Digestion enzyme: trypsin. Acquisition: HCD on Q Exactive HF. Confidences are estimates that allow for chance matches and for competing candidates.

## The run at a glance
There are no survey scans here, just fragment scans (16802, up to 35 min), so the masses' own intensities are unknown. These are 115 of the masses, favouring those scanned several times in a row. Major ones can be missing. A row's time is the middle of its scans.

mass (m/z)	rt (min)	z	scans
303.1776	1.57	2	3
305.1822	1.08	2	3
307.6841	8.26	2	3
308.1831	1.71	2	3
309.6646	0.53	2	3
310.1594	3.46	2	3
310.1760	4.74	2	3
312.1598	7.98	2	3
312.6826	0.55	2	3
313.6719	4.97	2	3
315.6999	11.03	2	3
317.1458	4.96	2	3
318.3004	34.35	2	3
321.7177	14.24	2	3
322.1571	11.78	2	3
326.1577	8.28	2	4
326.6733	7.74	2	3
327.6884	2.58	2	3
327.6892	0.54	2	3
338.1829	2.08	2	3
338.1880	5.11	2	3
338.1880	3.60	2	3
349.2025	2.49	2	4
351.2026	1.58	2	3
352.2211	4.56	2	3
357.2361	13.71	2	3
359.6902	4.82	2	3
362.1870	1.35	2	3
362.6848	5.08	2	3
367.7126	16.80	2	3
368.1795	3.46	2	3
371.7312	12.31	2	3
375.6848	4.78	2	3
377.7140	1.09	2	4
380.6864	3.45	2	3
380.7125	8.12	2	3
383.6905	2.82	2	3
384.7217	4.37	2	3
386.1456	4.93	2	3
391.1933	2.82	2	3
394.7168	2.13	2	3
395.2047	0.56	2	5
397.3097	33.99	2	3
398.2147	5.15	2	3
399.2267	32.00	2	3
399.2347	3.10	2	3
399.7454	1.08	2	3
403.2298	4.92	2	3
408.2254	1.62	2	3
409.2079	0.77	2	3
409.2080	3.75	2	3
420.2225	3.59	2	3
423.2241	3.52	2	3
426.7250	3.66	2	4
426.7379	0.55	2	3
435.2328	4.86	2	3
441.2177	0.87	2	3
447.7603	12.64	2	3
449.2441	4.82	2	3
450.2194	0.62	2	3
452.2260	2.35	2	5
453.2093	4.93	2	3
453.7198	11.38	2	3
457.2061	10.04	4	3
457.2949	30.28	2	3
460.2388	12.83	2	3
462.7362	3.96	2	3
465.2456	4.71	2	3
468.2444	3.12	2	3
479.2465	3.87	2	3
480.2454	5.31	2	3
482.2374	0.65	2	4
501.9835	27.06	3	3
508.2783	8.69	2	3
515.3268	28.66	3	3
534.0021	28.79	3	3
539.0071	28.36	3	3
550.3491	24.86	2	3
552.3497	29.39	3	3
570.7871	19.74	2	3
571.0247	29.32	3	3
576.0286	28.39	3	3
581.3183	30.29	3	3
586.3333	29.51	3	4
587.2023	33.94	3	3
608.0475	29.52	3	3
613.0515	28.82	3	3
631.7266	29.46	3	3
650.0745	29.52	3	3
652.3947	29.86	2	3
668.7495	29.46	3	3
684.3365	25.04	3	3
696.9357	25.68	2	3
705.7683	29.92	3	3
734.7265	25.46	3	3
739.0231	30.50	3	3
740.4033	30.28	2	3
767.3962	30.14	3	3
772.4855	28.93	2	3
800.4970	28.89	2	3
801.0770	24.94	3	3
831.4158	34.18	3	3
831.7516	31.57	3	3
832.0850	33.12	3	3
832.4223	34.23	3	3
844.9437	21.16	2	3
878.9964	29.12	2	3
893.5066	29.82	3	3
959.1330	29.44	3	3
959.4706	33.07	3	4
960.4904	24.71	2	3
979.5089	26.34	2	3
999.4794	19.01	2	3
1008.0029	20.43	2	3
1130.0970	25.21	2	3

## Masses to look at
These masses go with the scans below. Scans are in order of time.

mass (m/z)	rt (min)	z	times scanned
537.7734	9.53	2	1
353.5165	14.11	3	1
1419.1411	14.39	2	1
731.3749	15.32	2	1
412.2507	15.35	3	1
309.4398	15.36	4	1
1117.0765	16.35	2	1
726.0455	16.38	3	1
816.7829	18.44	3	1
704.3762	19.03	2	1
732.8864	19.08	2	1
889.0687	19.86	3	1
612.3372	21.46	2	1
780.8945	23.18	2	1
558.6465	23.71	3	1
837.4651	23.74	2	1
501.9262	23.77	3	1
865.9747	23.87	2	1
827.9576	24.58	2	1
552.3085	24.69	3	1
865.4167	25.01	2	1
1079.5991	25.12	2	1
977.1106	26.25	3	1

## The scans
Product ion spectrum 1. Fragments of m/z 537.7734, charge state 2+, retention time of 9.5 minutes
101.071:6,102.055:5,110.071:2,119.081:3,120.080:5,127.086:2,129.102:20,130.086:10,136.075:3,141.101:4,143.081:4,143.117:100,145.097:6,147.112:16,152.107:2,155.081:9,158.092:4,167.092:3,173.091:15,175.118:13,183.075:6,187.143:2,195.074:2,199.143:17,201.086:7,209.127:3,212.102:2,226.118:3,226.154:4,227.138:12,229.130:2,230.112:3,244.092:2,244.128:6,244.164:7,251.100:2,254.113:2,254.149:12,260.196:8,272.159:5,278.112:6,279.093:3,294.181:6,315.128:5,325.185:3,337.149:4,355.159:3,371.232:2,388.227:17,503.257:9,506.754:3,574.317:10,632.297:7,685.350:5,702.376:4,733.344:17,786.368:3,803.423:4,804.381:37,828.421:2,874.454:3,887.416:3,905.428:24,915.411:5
Candidate: EAATQADQLK, 99%
Marked peaks: 101.071 imm Q | 102.055 a(1) | 129.102 y(1)-H2O | 130.086 y(1)-NH3 | 147.112 y(1) | 173.091 a(2) | 183.075 b(2)-H2O | 201.086 b(2) | 244.128 a(3) | 254.113 b(3)-H2O | 260.196 y(2) | 355.159 b(4)-H2O | 574.317 y(5) | 685.350 y(6)-NH3 | 702.376 y(6) | 803.423 y(7) | 874.454 y(8)

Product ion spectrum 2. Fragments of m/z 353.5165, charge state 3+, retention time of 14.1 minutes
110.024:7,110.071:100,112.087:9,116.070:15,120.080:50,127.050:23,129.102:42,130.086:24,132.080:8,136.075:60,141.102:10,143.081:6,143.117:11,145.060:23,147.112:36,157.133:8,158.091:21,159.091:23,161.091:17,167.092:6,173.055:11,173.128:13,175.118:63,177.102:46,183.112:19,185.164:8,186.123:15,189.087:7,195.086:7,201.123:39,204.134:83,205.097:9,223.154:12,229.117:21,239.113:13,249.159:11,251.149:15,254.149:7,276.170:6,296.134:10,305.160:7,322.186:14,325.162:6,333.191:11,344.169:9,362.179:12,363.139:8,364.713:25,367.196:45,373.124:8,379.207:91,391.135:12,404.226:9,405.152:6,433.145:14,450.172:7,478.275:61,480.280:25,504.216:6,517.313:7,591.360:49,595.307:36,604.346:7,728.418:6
Candidate: DGGTHLVGFR, 99%
Marked peaks: 110.071 imm H | 112.087 imm R-NH3 | 120.080 imm F | 145.060 a(2) | 158.091 y(1)-NH3 | 173.055 b(2) | 175.118 y(1) | 296.134 int. GTH | 305.160 y(2)-NH3 | 322.186 y(2) | 362.179 y(3)-NH3 | 364.713 y(6)++ | 379.207 y(3) | 450.172 b(5)-H2O | 478.275 y(4) | 591.360 y(5) | 728.418 y(6)

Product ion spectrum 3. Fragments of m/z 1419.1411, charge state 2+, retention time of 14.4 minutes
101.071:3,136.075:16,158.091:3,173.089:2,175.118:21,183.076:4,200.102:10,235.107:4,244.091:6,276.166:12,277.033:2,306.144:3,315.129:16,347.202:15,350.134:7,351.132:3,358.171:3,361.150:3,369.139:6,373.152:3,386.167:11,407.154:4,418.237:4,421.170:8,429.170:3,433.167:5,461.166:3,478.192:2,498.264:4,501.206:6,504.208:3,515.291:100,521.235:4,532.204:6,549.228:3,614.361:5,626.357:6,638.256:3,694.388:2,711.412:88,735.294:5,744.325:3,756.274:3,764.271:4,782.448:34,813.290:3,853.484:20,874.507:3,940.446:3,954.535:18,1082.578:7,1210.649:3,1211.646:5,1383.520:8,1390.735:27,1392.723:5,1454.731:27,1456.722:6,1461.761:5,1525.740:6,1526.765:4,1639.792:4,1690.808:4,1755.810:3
Candidate: AQDAYADGYQDNAPM(ox)QQTAAPVPAATR, 99%
Marked peaks: 101.071 imm Q | 136.075 imm Y | 158.091 y(1)-NH3 | 173.089 int. TA | 175.118 y(1) | 183.076 b(2)-NH3 | 200.102 b(2) | 235.107 int. AY | 244.091 int. QD | 276.166 y(2) | 306.144 int. AYA | 315.129 b(3) | 347.202 y(3) | 350.134 int. DAY | 358.171 a(4) | 369.139 b(4)-NH3 | 373.152 int. PM(ox)Q | 386.167 b(4) | 407.154 int. YQD | 418.237 y(4) | 421.170 int. DAYA | 429.170 int. QDNA | 478.192 int. QDAY | 498.264 y(5)-NH3 | 515.291 y(5) | 521.235 a(5) | 532.204 b(5)-NH3 | 549.228 b(5) | 614.361 y(6) | 694.388 y(7)-NH3 | 711.412 y(7) | 735.294 b(7) | 782.448 y(8) | 853.484 y(9) | 954.535 y(10) | 1082.578 y(11) | 1210.649 y(12) | 1211.646 y(12) 13C | 1390.735 y(14)-CH4SO | 1454.731 y(14)

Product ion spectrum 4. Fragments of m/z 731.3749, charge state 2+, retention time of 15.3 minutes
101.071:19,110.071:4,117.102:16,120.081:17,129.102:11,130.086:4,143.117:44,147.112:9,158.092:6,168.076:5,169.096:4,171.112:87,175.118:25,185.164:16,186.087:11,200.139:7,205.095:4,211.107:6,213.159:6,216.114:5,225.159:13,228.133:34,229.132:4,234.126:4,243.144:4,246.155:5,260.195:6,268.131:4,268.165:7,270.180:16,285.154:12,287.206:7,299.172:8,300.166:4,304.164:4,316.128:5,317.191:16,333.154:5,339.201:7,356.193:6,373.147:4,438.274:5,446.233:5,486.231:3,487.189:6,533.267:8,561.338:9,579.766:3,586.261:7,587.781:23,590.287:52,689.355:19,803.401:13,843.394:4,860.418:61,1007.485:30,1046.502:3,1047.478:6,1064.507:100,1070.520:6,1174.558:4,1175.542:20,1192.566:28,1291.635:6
Candidate: VAVQGFGNVGSEAAR, 99%
Marked peaks: 101.071 imm Q | 120.081 imm F | 143.117 a(2) | 158.092 y(1)-NH3 | 171.112 b(2) | 175.118 y(1) | 186.087 int. QG | 200.139 int. VQ-CO | 205.095 int. GF | 228.133 int. VQ | 246.155 y(2) | 270.180 b(3) | 285.154 int. VQG | 299.172 int. AVQ | 300.166 y(3)-NH3 | 317.191 y(3) | 333.154 int. QGF | 356.193 int. AVQG | 446.233 y(4) | 533.267 y(5) | 587.781 y(12)-H2O++ | 590.287 y(6) | 689.355 y(7) | 803.401 y(8) | 843.394 y(9)-NH3 | 860.418 y(9) | 1007.485 y(10) | 1046.502 y(11)-H2O | 1047.478 y(11)-NH3 | 1064.507 y(11) | 1174.558 y(12)-H2O | 1175.542 y(12)-NH3 | 1192.566 y(12) | 1291.635 y(13)

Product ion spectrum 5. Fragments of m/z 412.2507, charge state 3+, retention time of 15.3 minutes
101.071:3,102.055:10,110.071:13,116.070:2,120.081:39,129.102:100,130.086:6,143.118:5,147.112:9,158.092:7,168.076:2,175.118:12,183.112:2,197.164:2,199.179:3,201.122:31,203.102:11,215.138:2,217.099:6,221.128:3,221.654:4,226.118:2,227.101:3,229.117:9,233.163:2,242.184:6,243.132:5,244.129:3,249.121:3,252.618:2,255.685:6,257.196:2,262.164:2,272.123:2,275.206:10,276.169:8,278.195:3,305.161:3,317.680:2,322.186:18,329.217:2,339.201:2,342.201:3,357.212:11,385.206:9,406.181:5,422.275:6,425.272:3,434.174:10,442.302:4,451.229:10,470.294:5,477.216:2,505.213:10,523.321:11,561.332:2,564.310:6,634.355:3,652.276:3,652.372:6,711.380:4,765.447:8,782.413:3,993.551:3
Candidate: LKDILETFKK, 99%
Marked peaks: 102.055 imm E | 120.081 imm F | 129.102 y(1)-H2O | 130.086 y(1)-NH3 | 147.112 y(1) | 242.184 b(2) | 257.196 y(2)-H2O | 262.164 y(4)++ | 275.206 y(2) | 317.680 y(5)-H2O++ | 329.217 a(3) | 339.201 b(3)-H2O | 342.201 int. DIL | 357.212 b(3) | 422.275 y(3) | 442.302 a(4) | 470.294 b(4) | 523.321 y(4) | 561.332 y(9)++ | 634.355 y(5)-H2O | 765.447 y(6) | 993.551 y(8)
Probable second peptide in the scan: QGQHAFIEFR, 3+, precursor 411.54. Ions: 175.118 y(1) | 322.186 y(2) | 451.229 y(3) | 564.310 y(4) | 711.380 y(5) | 782.413 y(6)

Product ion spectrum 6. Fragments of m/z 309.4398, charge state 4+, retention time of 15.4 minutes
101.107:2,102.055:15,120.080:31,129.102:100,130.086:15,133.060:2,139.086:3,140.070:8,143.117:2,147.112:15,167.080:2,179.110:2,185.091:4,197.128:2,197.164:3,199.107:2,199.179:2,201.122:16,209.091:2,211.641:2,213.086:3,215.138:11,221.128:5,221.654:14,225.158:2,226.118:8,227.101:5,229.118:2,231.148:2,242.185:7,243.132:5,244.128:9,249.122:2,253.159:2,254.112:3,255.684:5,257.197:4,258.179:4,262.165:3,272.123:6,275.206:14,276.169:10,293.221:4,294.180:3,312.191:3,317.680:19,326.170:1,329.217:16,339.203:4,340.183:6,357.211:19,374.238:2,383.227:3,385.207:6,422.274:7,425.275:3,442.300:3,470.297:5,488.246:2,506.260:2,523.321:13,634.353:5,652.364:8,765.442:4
The same neutral mass as scan 5, in a different charge state and at about the same time. The peaks in common include that scan's b(3), b(4), y(1), y(2), y(3), y(4), y(4)++ and y(6).
Candidate: LKDILETFKK, 99%
Marked peaks: 101.107 imm K | 102.055 imm E | 120.080 imm F | 129.102 y(1)-H2O | 130.086 y(1)-NH3 | 147.112 y(1) | 179.110 b(3)++ | 201.122 int. DI-CO | 211.641 y(3)++ | 215.138 int. LE-CO | 221.128 int. TF-CO | 225.158 b(2)-NH3 | 229.118 int. DI | 242.185 b(2) | 243.132 int. LE | 244.128 int. KD | 249.122 int. TF | 253.159 y(4)-H2O++ | 257.197 y(2)-H2O | 258.179 y(2)-NH3 | 262.165 y(4)++ | 275.206 y(2) | 276.169 int. FK | 317.680 y(5)-H2O++ | 329.217 a(3) | 339.203 b(3)-H2O | 340.183 b(3)-NH3 | 357.211 b(3) | 383.227 y(6)++ | 422.274 y(3) | 442.300 a(4) | 470.297 b(4) | 506.260 int. ETFK | 523.321 y(4) | 634.353 y(5)-H2O | 652.364 y(5) | 765.442 y(6)

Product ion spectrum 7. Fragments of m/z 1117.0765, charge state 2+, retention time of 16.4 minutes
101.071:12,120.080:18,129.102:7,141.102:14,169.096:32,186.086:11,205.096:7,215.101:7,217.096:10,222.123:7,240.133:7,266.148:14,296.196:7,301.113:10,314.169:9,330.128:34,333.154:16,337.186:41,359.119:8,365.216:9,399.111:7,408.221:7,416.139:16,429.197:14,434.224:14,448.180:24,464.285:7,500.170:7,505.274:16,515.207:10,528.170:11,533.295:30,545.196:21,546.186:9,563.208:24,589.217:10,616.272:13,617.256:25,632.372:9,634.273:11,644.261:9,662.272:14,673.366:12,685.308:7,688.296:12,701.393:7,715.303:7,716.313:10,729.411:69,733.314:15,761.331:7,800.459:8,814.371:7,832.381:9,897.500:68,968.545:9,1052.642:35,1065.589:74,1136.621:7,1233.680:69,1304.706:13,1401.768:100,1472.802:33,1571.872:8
Candidate: FGQDDVVAPAPAPAPAPVVE(cam)TK, 75%; alternatively something unlisted, 25%
Marked peaks: 101.071 imm Q | 120.080 imm F | 129.102 y(1)-H2O | 141.102 int. AP-CO | 169.096 int. AP | 186.086 int. GQ | 205.096 b(2) | 215.101 int. DV | 240.133 int. APA | 266.148 int. PAP | 296.196 int. PVV | 301.113 int. GQD | 314.169 int. DVV | 330.128 int. DDV | 333.154 b(3) | 337.186 int. APAP | 359.119 int. QDD | 365.216 int. PAPV | 416.139 int. GQDD | 429.197 int. DDVV | 434.224 y(3) | 448.180 b(4) | 464.285 int. PAPVV | 505.274 int. PAPAPA | 533.295 y(4) | 545.196 b(5)-H2O | 546.186 b(5)-NH3 | 563.208 b(5) | 644.261 b(6)-H2O | 662.272 b(6) | 701.393 y(14)++ | 729.411 y(6) | 814.371 b(8)-H2O | 832.381 b(8) | 897.500 y(8) | 968.545 y(9) | 1065.589 y(10) | 1136.621 y(11) | 1233.680 y(12) | 1304.706 y(13) | 1401.768 y(14) | 1472.802 y(15) | 1571.872 y(16)

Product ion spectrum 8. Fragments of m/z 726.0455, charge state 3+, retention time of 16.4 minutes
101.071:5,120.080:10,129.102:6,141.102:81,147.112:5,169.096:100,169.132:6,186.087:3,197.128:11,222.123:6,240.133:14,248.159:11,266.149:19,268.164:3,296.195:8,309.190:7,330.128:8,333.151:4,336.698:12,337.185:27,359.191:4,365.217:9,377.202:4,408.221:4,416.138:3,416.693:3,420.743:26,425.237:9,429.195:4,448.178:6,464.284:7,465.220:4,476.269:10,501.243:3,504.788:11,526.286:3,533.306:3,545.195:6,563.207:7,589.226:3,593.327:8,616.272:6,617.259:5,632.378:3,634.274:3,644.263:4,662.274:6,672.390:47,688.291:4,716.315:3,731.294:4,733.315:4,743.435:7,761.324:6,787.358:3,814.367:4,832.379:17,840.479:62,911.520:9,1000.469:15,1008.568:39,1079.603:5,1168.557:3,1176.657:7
Candidate: FGQDDVVAPAPAPAPAPVVETK, 99%
Marked peaks: 101.071 imm Q | 120.080 imm F | 129.102 y(1)-H2O | 141.102 int. AP-CO | 147.112 y(1) | 169.096 int. AP | 169.132 int. PV-CO | 186.087 int. GQ | 197.128 int. PV | 240.133 int. APA | 248.159 y(2) | 266.149 int. PAP | 268.164 int. VAP | 296.195 int. PVV | 330.128 int. DDV | 333.151 b(3) | 336.698 y(6)++ | 337.185 int. APAP | 359.191 y(3)-H2O | 365.217 int. PAPV | 377.202 y(3) | 416.138 int. GQDD | 420.743 y(8)++ | 425.237 int. PVVE | 429.195 int. DDVV | 448.178 b(4) | 464.284 int. PAPVV | 476.269 y(4) | 504.788 y(10)++ | 526.286 int. PVVET | 533.306 int. PAPAPV | 545.195 b(5)-H2O | 563.207 b(5) | 593.327 int. PAPVVE | 644.263 b(6)-H2O | 662.274 b(6) | 672.390 y(6) | 814.367 b(8)-H2O | 832.379 b(8) | 840.479 y(8) | 911.520 y(9) | 1000.469 b(10) | 1008.568 y(10) | 1079.603 y(11) | 1168.557 b(12) | 1176.657 y(12)

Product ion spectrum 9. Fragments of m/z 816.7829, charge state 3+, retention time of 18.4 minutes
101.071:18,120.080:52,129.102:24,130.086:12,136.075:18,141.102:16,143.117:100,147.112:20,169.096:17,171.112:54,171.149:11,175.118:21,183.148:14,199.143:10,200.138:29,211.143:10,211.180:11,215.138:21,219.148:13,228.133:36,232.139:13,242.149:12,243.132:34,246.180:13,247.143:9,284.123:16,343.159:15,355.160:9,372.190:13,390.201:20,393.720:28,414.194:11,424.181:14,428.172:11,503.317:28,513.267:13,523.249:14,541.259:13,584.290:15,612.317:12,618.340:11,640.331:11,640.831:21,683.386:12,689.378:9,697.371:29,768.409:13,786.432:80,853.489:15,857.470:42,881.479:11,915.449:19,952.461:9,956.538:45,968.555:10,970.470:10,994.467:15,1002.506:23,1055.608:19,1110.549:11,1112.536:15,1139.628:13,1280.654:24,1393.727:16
Candidate: AVGDGLAIRPTDNIVVAPADGTVVK, 99%
Marked peaks: 129.102 y(1)-H2O | 130.086 y(1)-NH3 | 141.102 int. AP-CO | 143.117 a(2) | 147.112 y(1) | 169.096 int. AP | 171.112 b(2) | 171.149 int. VV-CO | 199.143 int. VV | 200.138 a(3) | 215.138 y(4)-NH3++ | 228.133 b(3) | 242.149 int. GLA | 246.180 y(2) | 284.123 int. PAD | 343.159 b(4) | 355.160 int. APAD | 393.720 y(8)++ | 428.172 int. PTDN | 503.317 y(5) | 513.267 b(6) | 541.259 int. PTDNI | 618.340 y(6) | 640.331 int. PTDNIV | 640.831 b(13)++ | 689.378 y(7) | 697.371 b(14)++ | 786.432 y(8) | 853.489 b(9) | 857.470 y(9) | 956.538 y(10) | 1055.608 y(11) | 1139.628 y(23)++ | 1280.654 b(13) | 1393.727 b(14)

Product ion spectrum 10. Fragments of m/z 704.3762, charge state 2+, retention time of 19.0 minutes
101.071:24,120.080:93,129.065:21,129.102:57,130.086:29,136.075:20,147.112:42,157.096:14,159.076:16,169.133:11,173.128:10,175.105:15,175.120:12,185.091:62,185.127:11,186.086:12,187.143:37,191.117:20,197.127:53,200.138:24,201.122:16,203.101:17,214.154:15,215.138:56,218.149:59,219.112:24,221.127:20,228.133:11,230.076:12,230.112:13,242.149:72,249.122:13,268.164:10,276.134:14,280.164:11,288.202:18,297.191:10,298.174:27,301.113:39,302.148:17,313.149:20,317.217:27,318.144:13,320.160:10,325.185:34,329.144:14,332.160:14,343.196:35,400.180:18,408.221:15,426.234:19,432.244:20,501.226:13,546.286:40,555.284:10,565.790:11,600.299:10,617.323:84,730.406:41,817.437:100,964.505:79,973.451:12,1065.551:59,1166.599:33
Candidate: GALTTFSIANDVAK, 99%
Marked peaks: 101.071 a(2) | 120.080 imm F | 129.065 b(2) | 129.102 y(1)-H2O | 130.086 y(1)-NH3 | 147.112 y(1) | 175.105 int. TT-CO | 185.091 int. TT-H2O | 185.127 int. AL | 186.086 int. AN | 187.143 int. LT-CO | 197.127 int. LT-H2O | 200.138 y(2)-H2O | 201.122 y(2)-NH3 | 203.101 int. TT | 214.154 a(3) | 215.138 int. LT | 218.149 y(2) | 221.127 int. TF-CO | 230.076 int. ND | 242.149 b(3) | 249.122 int. TF | 301.113 int. AND | 317.217 y(3) | 325.185 b(4)-H2O | 329.144 int. NDV | 343.196 b(4) | 400.180 int. ANDV | 426.234 b(5)-H2O | 432.244 y(4) | 546.286 y(5) | 600.299 y(6)-NH3 | 617.323 y(6) | 730.406 y(7) | 817.437 y(8) | 964.505 y(9) | 1065.551 y(10) | 1166.599 y(11)

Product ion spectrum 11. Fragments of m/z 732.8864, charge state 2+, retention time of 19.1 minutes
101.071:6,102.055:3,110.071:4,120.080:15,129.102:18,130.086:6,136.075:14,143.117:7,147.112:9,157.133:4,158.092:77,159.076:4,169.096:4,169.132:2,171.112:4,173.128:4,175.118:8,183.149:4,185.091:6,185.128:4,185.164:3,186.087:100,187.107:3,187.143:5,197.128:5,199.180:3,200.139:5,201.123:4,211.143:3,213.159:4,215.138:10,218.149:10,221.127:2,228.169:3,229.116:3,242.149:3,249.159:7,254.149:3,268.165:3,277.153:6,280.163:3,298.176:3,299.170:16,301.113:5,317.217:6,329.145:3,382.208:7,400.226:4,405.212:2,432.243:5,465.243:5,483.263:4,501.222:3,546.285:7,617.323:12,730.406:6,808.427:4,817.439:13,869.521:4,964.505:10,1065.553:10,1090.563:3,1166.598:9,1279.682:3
Against scan 10, the neutral mass is about 57.02 Da heavier. Shared peaks include that scan's y(4), y(5), y(6), y(7), y(8), y(9), y(10) and y(11). Shifted by that mass: that scan's b(2) to 186.087, b(3) to 299.170.
Candidate: (cam)-GALTTFSIANDVAK, 70%; alternatively something unlisted, 30%
Marked peaks: 120.080 imm F | 129.102 y(1)-H2O | 130.086 y(1)-NH3 | 143.117 int. VA-CO | 147.112 y(1) | 157.133 int. AL-CO | 158.092 a(2) | 171.112 int. VA | 185.128 int. AL | 186.087 b(2) | 187.143 int. LT-CO | 197.128 int. LT-H2O | 200.139 y(2)-H2O | 201.123 y(2)-NH3 | 215.138 int. LT | 218.149 y(2) | 299.170 b(3) | 301.113 int. AND | 317.217 y(3) | 329.145 int. NDV | 382.208 b(4)-H2O | 432.243 y(4) | 546.285 y(5) | 617.323 y(6) | 730.406 y(7) | 817.439 y(8) | 964.505 y(9) | 1065.553 y(10) | 1166.598 y(11) | 1279.682 y(12)

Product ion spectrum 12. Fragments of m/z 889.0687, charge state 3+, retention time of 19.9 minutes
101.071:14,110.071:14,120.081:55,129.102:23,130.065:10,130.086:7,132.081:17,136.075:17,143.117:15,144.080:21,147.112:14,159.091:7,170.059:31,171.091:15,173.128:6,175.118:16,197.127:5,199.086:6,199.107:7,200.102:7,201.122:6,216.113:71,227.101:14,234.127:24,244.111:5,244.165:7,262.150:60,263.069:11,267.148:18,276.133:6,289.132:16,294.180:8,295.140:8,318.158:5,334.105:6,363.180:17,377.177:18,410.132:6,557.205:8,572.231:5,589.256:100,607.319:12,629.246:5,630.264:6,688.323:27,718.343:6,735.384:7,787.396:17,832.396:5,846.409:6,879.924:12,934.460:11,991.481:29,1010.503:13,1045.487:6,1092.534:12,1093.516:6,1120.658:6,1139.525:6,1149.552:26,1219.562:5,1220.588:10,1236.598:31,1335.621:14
Candidate: (cam)-WFNTNYHYM(ox)VPEFQQGQQFK, 25%; alternatively WFNTNYH(cam)YM(ox)VPEFQQGQQFK, 10%; alternatively something unlisted, 65%
The site of the modification is ambiguous.
Marked peaks for the first candidate: 101.071 imm Q | 110.071 imm H | 120.081 imm F | 129.102 y(1)-H2O | 130.086 y(1)-NH3 | 136.075 imm Y | 147.112 y(1) | 159.091 imm W | 216.113 a(1) | 244.111 b(1) | 294.180 y(2) | 363.180 a(2) | 607.319 y(5) | 718.343 y(6)-NH3 | 735.384 y(6) | 846.409 y(7)-NH3 | 1010.503 y(8) | 1219.562 y(10)-NH3 | 1236.598 y(10)

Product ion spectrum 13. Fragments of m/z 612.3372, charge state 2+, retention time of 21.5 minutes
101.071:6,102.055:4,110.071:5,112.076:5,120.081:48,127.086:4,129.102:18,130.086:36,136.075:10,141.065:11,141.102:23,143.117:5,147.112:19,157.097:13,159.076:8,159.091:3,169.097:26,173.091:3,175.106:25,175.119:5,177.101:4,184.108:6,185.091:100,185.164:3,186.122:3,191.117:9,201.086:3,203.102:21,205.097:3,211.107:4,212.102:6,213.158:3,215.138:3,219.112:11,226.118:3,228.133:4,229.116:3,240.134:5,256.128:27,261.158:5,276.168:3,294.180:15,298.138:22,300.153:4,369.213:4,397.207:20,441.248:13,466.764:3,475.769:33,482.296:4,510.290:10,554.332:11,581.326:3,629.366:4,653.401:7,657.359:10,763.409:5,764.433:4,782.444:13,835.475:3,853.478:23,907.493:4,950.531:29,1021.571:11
Candidate: TTAPAEVLFFK, 99%
Marked peaks: 102.055 imm E | 120.081 imm F | 129.102 y(1)-H2O | 130.086 y(1)-NH3 | 141.102 int. AP-CO | 147.112 y(1) | 169.097 int. AP | 173.091 int. TA | 175.106 a(2) | 185.091 b(2)-H2O | 185.164 int. VL-CO | 201.086 int. AE | 203.102 b(2) | 211.107 int. EV-H2O | 213.158 int. VL | 229.116 int. EV | 240.134 int. APA | 256.128 b(3)-H2O | 261.158 int. LF | 276.168 y(2)-H2O | 294.180 y(2) | 298.138 int. PAE | 300.153 int. AEV | 397.207 int. PAEV | 441.248 y(3) | 466.764 y(8)-H2O++ | 475.769 y(8)++ | 510.290 int. PAEVL | 554.332 y(4) | 653.401 y(5) | 657.359 int. PAEVLF | 764.433 y(6)-H2O | 782.444 y(6) | 835.475 y(7)-H2O | 853.478 y(7) | 950.531 y(8) | 1021.571 y(9)

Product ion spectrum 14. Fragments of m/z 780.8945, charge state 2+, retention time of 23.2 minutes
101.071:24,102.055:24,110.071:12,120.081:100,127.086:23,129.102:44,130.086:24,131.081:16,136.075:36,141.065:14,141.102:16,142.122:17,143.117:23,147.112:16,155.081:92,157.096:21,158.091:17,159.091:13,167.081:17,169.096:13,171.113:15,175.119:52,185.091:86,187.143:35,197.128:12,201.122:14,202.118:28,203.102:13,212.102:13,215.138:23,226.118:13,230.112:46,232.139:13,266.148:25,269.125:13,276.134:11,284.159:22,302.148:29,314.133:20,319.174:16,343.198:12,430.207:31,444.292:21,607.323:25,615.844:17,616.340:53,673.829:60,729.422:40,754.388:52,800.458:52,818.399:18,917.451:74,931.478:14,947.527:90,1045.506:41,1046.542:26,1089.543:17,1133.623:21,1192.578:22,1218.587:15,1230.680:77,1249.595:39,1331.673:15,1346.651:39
Candidate: (cam)-TALESAIAELEGGSR, 70%; alternatively something unlisted, 30%
Marked peaks: 102.055 imm E | 131.081 a(1) | 158.091 y(1)-NH3 | 175.119 y(1) | 202.118 a(2) | 212.102 b(2)-H2O | 230.112 b(2) | 302.148 y(3)-NH3 | 319.174 y(3) | 343.198 b(3) | 818.399 y(8) | 931.478 y(9) | 1089.543 y(11) | 1218.587 y(12) | 1331.673 y(13)

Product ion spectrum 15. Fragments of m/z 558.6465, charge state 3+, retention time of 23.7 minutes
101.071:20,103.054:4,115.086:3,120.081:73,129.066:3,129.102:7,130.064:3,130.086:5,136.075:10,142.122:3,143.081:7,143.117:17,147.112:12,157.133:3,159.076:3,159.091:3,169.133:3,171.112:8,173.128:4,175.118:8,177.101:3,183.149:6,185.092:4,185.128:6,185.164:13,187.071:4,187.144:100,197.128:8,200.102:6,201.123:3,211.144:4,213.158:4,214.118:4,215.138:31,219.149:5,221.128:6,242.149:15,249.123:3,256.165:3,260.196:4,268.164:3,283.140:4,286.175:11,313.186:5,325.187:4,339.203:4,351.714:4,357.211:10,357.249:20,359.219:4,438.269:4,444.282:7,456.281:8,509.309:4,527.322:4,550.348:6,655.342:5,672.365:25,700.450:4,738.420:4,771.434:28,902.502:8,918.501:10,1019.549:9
Candidate: TLAAVAQTFVNNSPLK, 99%
Marked peaks: 101.071 imm Q | 115.086 int. AA-CO | 120.081 imm F | 129.102 y(1)-H2O | 130.086 y(1)-NH3 | 143.081 int. AA | 143.117 int. AV-CO | 147.112 y(1) | 157.133 int. LA-CO | 171.112 int. AV | 183.149 int. PL-CO | 185.092 int. SP | 185.128 int. LA | 187.144 a(2) | 197.128 b(2)-H2O | 200.102 int. AQ | 211.144 int. PL | 214.118 int. VN | 215.138 b(2) | 221.128 int. TF-CO | 242.149 int. AAV | 249.123 int. TF | 256.165 int. LAA | 260.196 y(2) | 268.164 b(3)-H2O | 286.175 b(3) | 313.186 int. AAVA | 339.203 b(4)-H2O | 357.211 b(4) | 357.249 y(3) | 438.269 b(5)-H2O | 444.282 y(4) | 456.281 b(5) | 509.309 b(6)-H2O | 527.322 b(6) | 655.342 y(6)-NH3 | 672.365 y(6) | 771.434 y(7) | 918.501 y(8) | 1019.549 y(9)

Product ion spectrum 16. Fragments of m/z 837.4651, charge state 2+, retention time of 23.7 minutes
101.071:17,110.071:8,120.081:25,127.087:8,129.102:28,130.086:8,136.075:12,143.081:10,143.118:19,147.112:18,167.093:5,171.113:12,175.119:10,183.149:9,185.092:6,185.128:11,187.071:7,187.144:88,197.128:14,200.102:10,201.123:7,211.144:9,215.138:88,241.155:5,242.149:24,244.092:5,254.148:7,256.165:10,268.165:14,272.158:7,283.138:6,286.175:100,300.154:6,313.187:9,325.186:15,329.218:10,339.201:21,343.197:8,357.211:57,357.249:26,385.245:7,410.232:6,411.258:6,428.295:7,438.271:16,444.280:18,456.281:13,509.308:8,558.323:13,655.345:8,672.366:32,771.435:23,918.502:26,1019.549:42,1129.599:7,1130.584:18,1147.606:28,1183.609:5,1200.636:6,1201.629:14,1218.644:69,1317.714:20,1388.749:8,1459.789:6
Same neutral mass as scan 15, in a different charge state and at about the same time. The peaks in common include scan 15's b(5), y(1), y(3), y(4), y(6), y(7), y(8) and y(9).
Candidate: TLAAVAQTFVNNSPLK, 99%
Marked peaks: 101.071 imm Q | 120.081 imm F | 129.102 y(1)-H2O | 130.086 y(1)-NH3 | 143.081 int. AA | 143.118 int. AV-CO | 147.112 y(1) | 171.113 int. AV | 183.149 int. PL-CO | 185.092 int. SP | 185.128 int. LA | 187.144 a(2) | 197.128 b(2)-H2O | 200.102 int. AQ | 211.144 int. PL | 215.138 b(2) | 242.149 int. AAV | 256.165 int. LAA | 268.165 b(3)-H2O | 286.175 b(3) | 313.187 int. AAVA | 329.218 a(4) | 339.201 b(4)-H2O | 357.211 b(4) | 357.249 y(3) | 438.271 b(5)-H2O | 444.280 y(4) | 456.281 b(5) | 509.308 b(6)-H2O | 558.323 y(5) | 655.345 y(6)-NH3 | 672.366 y(6) | 771.435 y(7) | 918.502 y(8) | 1019.549 y(9) | 1129.599 y(10)-H2O | 1130.584 y(10)-NH3 | 1147.606 y(10) | 1200.636 y(11)-H2O | 1218.644 y(11) | 1317.714 y(12) | 1388.749 y(13) | 1459.789 y(14)

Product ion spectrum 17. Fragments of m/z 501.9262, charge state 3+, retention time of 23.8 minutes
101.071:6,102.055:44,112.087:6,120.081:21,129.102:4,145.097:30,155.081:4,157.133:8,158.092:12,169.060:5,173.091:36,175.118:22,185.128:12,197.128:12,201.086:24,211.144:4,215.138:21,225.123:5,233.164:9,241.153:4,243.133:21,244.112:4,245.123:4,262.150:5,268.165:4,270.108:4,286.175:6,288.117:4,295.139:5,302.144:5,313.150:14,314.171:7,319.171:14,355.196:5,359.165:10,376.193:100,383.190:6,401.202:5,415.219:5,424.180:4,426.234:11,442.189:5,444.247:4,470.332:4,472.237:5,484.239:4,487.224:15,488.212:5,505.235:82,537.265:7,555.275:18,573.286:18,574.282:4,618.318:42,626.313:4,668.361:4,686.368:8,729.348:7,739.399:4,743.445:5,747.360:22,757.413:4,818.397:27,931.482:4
Candidate: TALESAIAELEGGSR, 99%
Marked peaks: 102.055 imm E | 112.087 imm R-NH3 | 145.097 a(2) | 155.081 b(2)-H2O | 157.133 int. AL-CO | 158.092 y(1)-NH3 | 173.091 b(2) | 175.118 y(1) | 185.128 int. AL | 201.086 int. AE | 215.138 int. LE-CO | 225.123 int. LE-H2O | 243.133 int. LE | 245.123 y(2)-NH3 | 262.150 y(2) | 268.165 b(3)-H2O | 270.108 int. ESA-H2O | 286.175 b(3) | 288.117 int. ESA | 302.144 y(3)-NH3 | 314.171 int. ALE | 319.171 y(3) | 359.165 y(4)-NH3 | 376.193 y(4) | 401.202 int. ALES | 415.219 b(4) | 484.239 b(5)-H2O | 487.224 y(5)-H2O | 488.212 y(5)-NH3 | 505.235 y(5) | 555.275 b(6)-H2O | 573.286 b(6) | 618.318 y(6) | 668.361 b(7)-H2O | 686.368 b(7) | 729.348 y(7)-H2O | 739.399 b(8)-H2O | 747.360 y(7) | 757.413 b(8) | 818.397 y(8) | 931.482 y(9)

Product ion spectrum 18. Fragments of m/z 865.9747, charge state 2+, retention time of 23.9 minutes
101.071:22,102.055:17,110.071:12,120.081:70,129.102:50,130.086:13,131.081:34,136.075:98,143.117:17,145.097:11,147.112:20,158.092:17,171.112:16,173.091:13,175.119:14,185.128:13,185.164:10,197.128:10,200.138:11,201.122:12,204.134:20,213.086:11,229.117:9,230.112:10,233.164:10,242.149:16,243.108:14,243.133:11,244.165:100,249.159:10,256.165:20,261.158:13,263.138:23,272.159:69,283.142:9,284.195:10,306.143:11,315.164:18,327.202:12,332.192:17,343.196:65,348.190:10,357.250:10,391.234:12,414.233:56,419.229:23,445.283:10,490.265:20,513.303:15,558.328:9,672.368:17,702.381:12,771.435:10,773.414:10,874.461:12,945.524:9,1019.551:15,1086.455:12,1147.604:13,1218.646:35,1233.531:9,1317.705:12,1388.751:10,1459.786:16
Compared with scan 15, the neutral mass is about 57.02 Da heavier. Shared peaks include that scan's y(1), y(3), y(6), y(7) and y(9). Shifted by that mass: scan 15's b(2) to 272.159, b(3) to 343.196, b(4) to 414.233, b(5) to 513.303.
Candidate: (cam)-TLAAVAQTFVNNSPLK, 65%; alternatively something unlisted, 35%
Marked peaks: 101.071 imm Q | 120.081 imm F | 129.102 y(1)-H2O | 130.086 y(1)-NH3 | 131.081 a(1) | 143.117 int. AV-CO | 147.112 y(1) | 171.112 int. AV | 185.128 int. LA | 230.112 int. QT | 242.149 int. AAV | 244.165 a(2) | 256.165 int. LAA | 272.159 b(2) | 343.196 b(3) | 348.190 int. TFV | 357.250 y(3) | 414.233 b(4) | 513.303 b(5) | 558.328 y(5) | 672.368 y(6) | 771.435 y(7) | 1019.551 y(9) | 1147.604 y(10) | 1218.646 y(11) | 1317.705 y(12) | 1388.751 y(13) | 1459.786 y(14)

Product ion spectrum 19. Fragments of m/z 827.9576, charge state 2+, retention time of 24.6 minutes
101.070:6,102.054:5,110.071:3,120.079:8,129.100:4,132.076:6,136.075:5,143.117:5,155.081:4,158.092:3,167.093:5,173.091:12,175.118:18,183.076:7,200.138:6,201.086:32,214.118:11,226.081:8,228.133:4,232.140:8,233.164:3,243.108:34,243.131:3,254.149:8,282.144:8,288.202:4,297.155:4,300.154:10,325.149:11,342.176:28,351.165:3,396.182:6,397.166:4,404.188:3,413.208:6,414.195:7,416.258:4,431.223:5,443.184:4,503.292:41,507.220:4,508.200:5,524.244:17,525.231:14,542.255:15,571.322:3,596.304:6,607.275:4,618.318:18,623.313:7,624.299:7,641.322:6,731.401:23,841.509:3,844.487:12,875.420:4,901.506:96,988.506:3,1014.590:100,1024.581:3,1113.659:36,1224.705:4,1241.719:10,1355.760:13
Candidate: EAVNQVIGLLDSGALR, 99%
Marked peaks: 101.070 imm Q | 102.054 a(1) | 158.092 y(1)-NH3 | 173.091 a(2) | 175.118 y(1) | 183.076 b(2)-H2O | 200.138 int. QV-CO | 201.086 b(2) | 214.118 int. VN | 228.133 int. QV | 243.108 int. NQ | 282.144 b(3)-H2O | 288.202 y(2) | 300.154 b(3) | 342.176 int. VNQ | 396.182 b(4)-H2O | 397.166 b(4)-NH3 | 414.195 b(4) | 416.258 y(4) | 503.292 y(5) | 524.244 b(5)-H2O | 525.231 b(5)-NH3 | 542.255 b(5) | 618.318 y(6) | 623.313 b(6)-H2O | 624.299 b(6)-NH3 | 641.322 b(6) | 731.401 y(7) | 844.487 y(8) | 901.506 y(9) | 1014.590 y(10) | 1113.659 y(11) | 1241.719 y(12) | 1355.760 y(13)

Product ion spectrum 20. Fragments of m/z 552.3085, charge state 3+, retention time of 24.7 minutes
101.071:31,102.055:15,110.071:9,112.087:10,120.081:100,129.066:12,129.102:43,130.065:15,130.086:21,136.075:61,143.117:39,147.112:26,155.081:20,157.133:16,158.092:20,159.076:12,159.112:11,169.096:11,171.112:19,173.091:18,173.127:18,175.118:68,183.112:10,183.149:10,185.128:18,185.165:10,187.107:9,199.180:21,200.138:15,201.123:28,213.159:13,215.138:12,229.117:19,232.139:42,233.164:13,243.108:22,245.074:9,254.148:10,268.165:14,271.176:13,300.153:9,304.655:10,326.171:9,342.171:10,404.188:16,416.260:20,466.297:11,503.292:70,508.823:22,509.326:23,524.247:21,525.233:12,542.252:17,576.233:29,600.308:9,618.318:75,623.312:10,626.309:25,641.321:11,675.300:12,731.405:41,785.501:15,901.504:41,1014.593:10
The same neutral mass as scan 19, in a different charge state and at about the same time. The peaks in common include scan 19's b(6), y(1), y(4), y(5), y(6), y(7), y(9) and y(10).
Candidate: EAVNQVIGLLDSGALR, 99%
Marked peaks: 101.071 imm Q | 102.055 a(1) | 112.087 imm R-NH3 | 158.092 y(1)-NH3 | 173.091 a(2) | 175.118 y(1) | 271.176 y(2)-NH3 | 300.153 b(3) | 416.260 y(4) | 503.292 y(5) | 524.247 b(5)-H2O | 525.233 b(5)-NH3 | 542.252 b(5) | 600.308 y(6)-H2O | 618.318 y(6) | 623.312 b(6)-H2O | 641.321 b(6) | 731.405 y(7) | 901.504 y(9) | 1014.593 y(10)

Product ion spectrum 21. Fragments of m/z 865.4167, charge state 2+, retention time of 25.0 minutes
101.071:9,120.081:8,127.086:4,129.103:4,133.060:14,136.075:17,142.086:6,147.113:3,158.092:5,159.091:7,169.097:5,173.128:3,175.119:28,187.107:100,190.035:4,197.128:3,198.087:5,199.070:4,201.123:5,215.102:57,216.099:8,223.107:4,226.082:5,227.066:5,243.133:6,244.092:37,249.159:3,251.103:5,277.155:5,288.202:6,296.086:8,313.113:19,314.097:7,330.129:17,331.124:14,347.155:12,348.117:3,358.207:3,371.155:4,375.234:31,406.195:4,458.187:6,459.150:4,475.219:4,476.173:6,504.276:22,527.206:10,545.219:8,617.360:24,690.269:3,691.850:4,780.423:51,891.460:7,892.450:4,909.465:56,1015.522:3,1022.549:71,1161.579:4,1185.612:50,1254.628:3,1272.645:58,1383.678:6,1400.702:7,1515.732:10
Candidate: DVDQSYLEYLESLR, 99%
Marked peaks: 101.071 imm Q | 136.075 imm Y | 158.092 y(1)-NH3 | 173.128 int. SL-CO | 175.119 y(1) | 187.107 a(2) | 198.087 int. QS-H2O | 201.123 int. SL | 215.102 b(2) | 216.099 int. QS | 223.107 int. SY-CO | 243.133 int. LE | 244.092 int. DQ | 249.159 int. YL-CO | 251.103 int. SY | 277.155 int. YL | 288.202 y(2) | 313.113 int. DQS-H2O | 330.129 b(3) | 331.124 int. DQS | 358.207 y(3)-NH3 | 375.234 y(3) | 406.195 int. YLE | 458.187 b(4) | 504.276 y(4) | 527.206 b(5)-H2O | 545.219 b(5) | 617.360 y(5) | 690.269 b(6)-H2O | 691.850 y(11)-H2O++ | 780.423 y(6) | 891.460 y(7)-H2O | 909.465 y(7) | 1022.549 y(8) | 1185.612 y(9) | 1254.628 y(10)-H2O | 1272.645 y(10) | 1383.678 y(11)-NH3 | 1400.702 y(11) | 1515.732 y(12)

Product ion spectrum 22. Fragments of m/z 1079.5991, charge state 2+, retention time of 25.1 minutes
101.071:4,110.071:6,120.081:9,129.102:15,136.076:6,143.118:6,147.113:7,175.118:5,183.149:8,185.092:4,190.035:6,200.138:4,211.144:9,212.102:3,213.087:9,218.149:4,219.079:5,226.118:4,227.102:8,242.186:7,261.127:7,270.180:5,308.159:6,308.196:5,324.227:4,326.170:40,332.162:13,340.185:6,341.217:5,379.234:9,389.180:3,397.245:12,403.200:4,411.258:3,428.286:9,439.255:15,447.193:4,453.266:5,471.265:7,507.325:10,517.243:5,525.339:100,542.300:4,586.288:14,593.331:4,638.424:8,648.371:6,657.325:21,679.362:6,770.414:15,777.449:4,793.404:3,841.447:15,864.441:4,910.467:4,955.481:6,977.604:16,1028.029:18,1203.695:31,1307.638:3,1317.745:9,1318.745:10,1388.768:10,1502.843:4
Candidate: DPLIM(ox)ALANPEPEILPPLAK, 90%
Marked peaks: 129.102 y(1)-H2O | 147.113 y(1) | 183.149 int. PL-CO | 185.092 a(2) | 200.138 y(2)-H2O | 211.144 int. PL | 212.102 int. NP | 213.087 b(2) | 218.149 y(2) | 219.079 int. M(ox)A | 227.102 int. PE | 261.127 int. IM(ox) | 308.159 b(3)-H2O | 308.196 int. LPP | 324.227 int. PLI | 326.170 b(3) | 332.162 int. IM(ox)A | 340.185 int. PEI | 379.234 int. PPLA | 403.200 int. M(ox)ALA | 411.258 y(4)-NH3 | 428.286 y(4) | 439.255 b(4) | 453.266 int. PEIL | 471.265 int. PLIM(ox) | 525.339 y(5) | 542.300 int. PLIM(ox)A | 586.288 b(5) | 593.331 b(6)-CH4SO | 638.424 y(6) | 657.325 b(6) | 679.362 int. PEPEIL | 770.414 b(7) | 777.449 b(8)-CH4SO | 841.447 b(8) | 955.481 b(9) | 977.604 y(9) | 1203.695 y(11) | 1317.745 y(12) | 1318.745 y(12) 13C | 1388.768 y(13)

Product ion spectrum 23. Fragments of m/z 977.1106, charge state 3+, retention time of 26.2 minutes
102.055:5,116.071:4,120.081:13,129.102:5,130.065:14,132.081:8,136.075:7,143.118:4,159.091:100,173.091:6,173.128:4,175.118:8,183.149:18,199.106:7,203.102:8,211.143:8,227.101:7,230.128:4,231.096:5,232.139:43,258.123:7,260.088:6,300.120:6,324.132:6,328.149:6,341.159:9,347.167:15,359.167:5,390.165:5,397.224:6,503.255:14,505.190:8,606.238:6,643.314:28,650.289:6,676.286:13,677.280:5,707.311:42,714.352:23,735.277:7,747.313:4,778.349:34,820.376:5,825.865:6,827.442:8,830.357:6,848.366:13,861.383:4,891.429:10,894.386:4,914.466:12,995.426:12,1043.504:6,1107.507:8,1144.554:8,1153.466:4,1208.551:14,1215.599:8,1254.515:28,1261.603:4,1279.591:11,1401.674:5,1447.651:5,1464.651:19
Candidate: TPEYDELFSGDPIWATESLAGM(ox)GVDGR, 99%
Marked peaks: 102.055 imm E | 120.081 imm F | 136.075 imm Y | 159.091 imm W | 173.091 int. AT | 175.118 y(1) | 183.149 int. PI-CO | 199.106 b(2) | 203.102 int. TE-CO | 211.143 int. PI | 227.101 int. PE | 230.128 int. WA-CO | 231.096 int. TE | 232.139 y(2) | 258.123 int. WA | 260.088 int. SGD | 328.149 b(3) | 341.159 int. WAT-H2O | 347.167 y(3) | 359.167 int. WAT | 390.165 int. PEY | 397.224 int. PIW | 503.255 y(5) | 505.190 int. PEYD | 606.238 b(5) | 643.314 y(7)-CH4SO | 650.289 y(6) | 707.311 y(7) | 714.352 y(8)-CH4SO | 735.277 b(6) | 747.313 int. PEYDEL | 778.349 y(8) | 830.357 b(7)-H2O | 848.366 b(7) | 891.429 y(9) | 914.466 y(10)-CH4SO | 995.426 b(8) | 1043.504 y(11)-CH4SO | 1107.507 y(11) | 1144.554 y(12)-CH4SO | 1208.551 y(12) | 1215.599 y(13)-CH4SO | 1254.515 b(11) | 1279.591 y(13) | 1401.674 y(14)-CH4SO | 1447.651 y(14)-H2O | 1464.651 b(13)

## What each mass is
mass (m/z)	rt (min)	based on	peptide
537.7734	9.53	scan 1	EAATQADQLK
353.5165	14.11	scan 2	DGGTHLVGFR
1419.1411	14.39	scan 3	AQDAYADGYQDNAPM(ox)QQTAAPVPAATR
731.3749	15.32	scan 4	VAVQGFGNVGSEAAR
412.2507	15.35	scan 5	LKDILETFKK
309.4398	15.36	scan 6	LKDILETFKK
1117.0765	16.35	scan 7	FGQDDVVAPAPAPAPAPVVE(cam)TK (uncertain)
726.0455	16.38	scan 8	FGQDDVVAPAPAPAPAPVVETK
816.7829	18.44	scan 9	AVGDGLAIRPTDNIVVAPADGTVVK
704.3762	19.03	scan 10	GALTTFSIANDVAK
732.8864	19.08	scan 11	(cam)-GALTTFSIANDVAK (uncertain)
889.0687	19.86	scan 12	(cam)-WFNTNYHYM(ox)VPEFQQGQQFK (only a guess)
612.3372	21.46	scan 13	TTAPAEVLFFK
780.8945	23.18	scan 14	(cam)-TALESAIAELEGGSR (uncertain)
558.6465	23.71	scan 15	TLAAVAQTFVNNSPLK
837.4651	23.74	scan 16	TLAAVAQTFVNNSPLK
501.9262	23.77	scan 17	TALESAIAELEGGSR
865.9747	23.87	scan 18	(cam)-TLAAVAQTFVNNSPLK (uncertain)
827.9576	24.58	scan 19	EAVNQVIGLLDSGALR
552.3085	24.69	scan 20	EAVNQVIGLLDSGALR
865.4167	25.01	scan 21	DVDQSYLEYLESLR
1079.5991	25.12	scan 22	DPLIM(ox)ALANPEPEILPPLAK
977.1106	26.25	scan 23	TPEYDELFSGDPIWATESLAGM(ox)GVDGR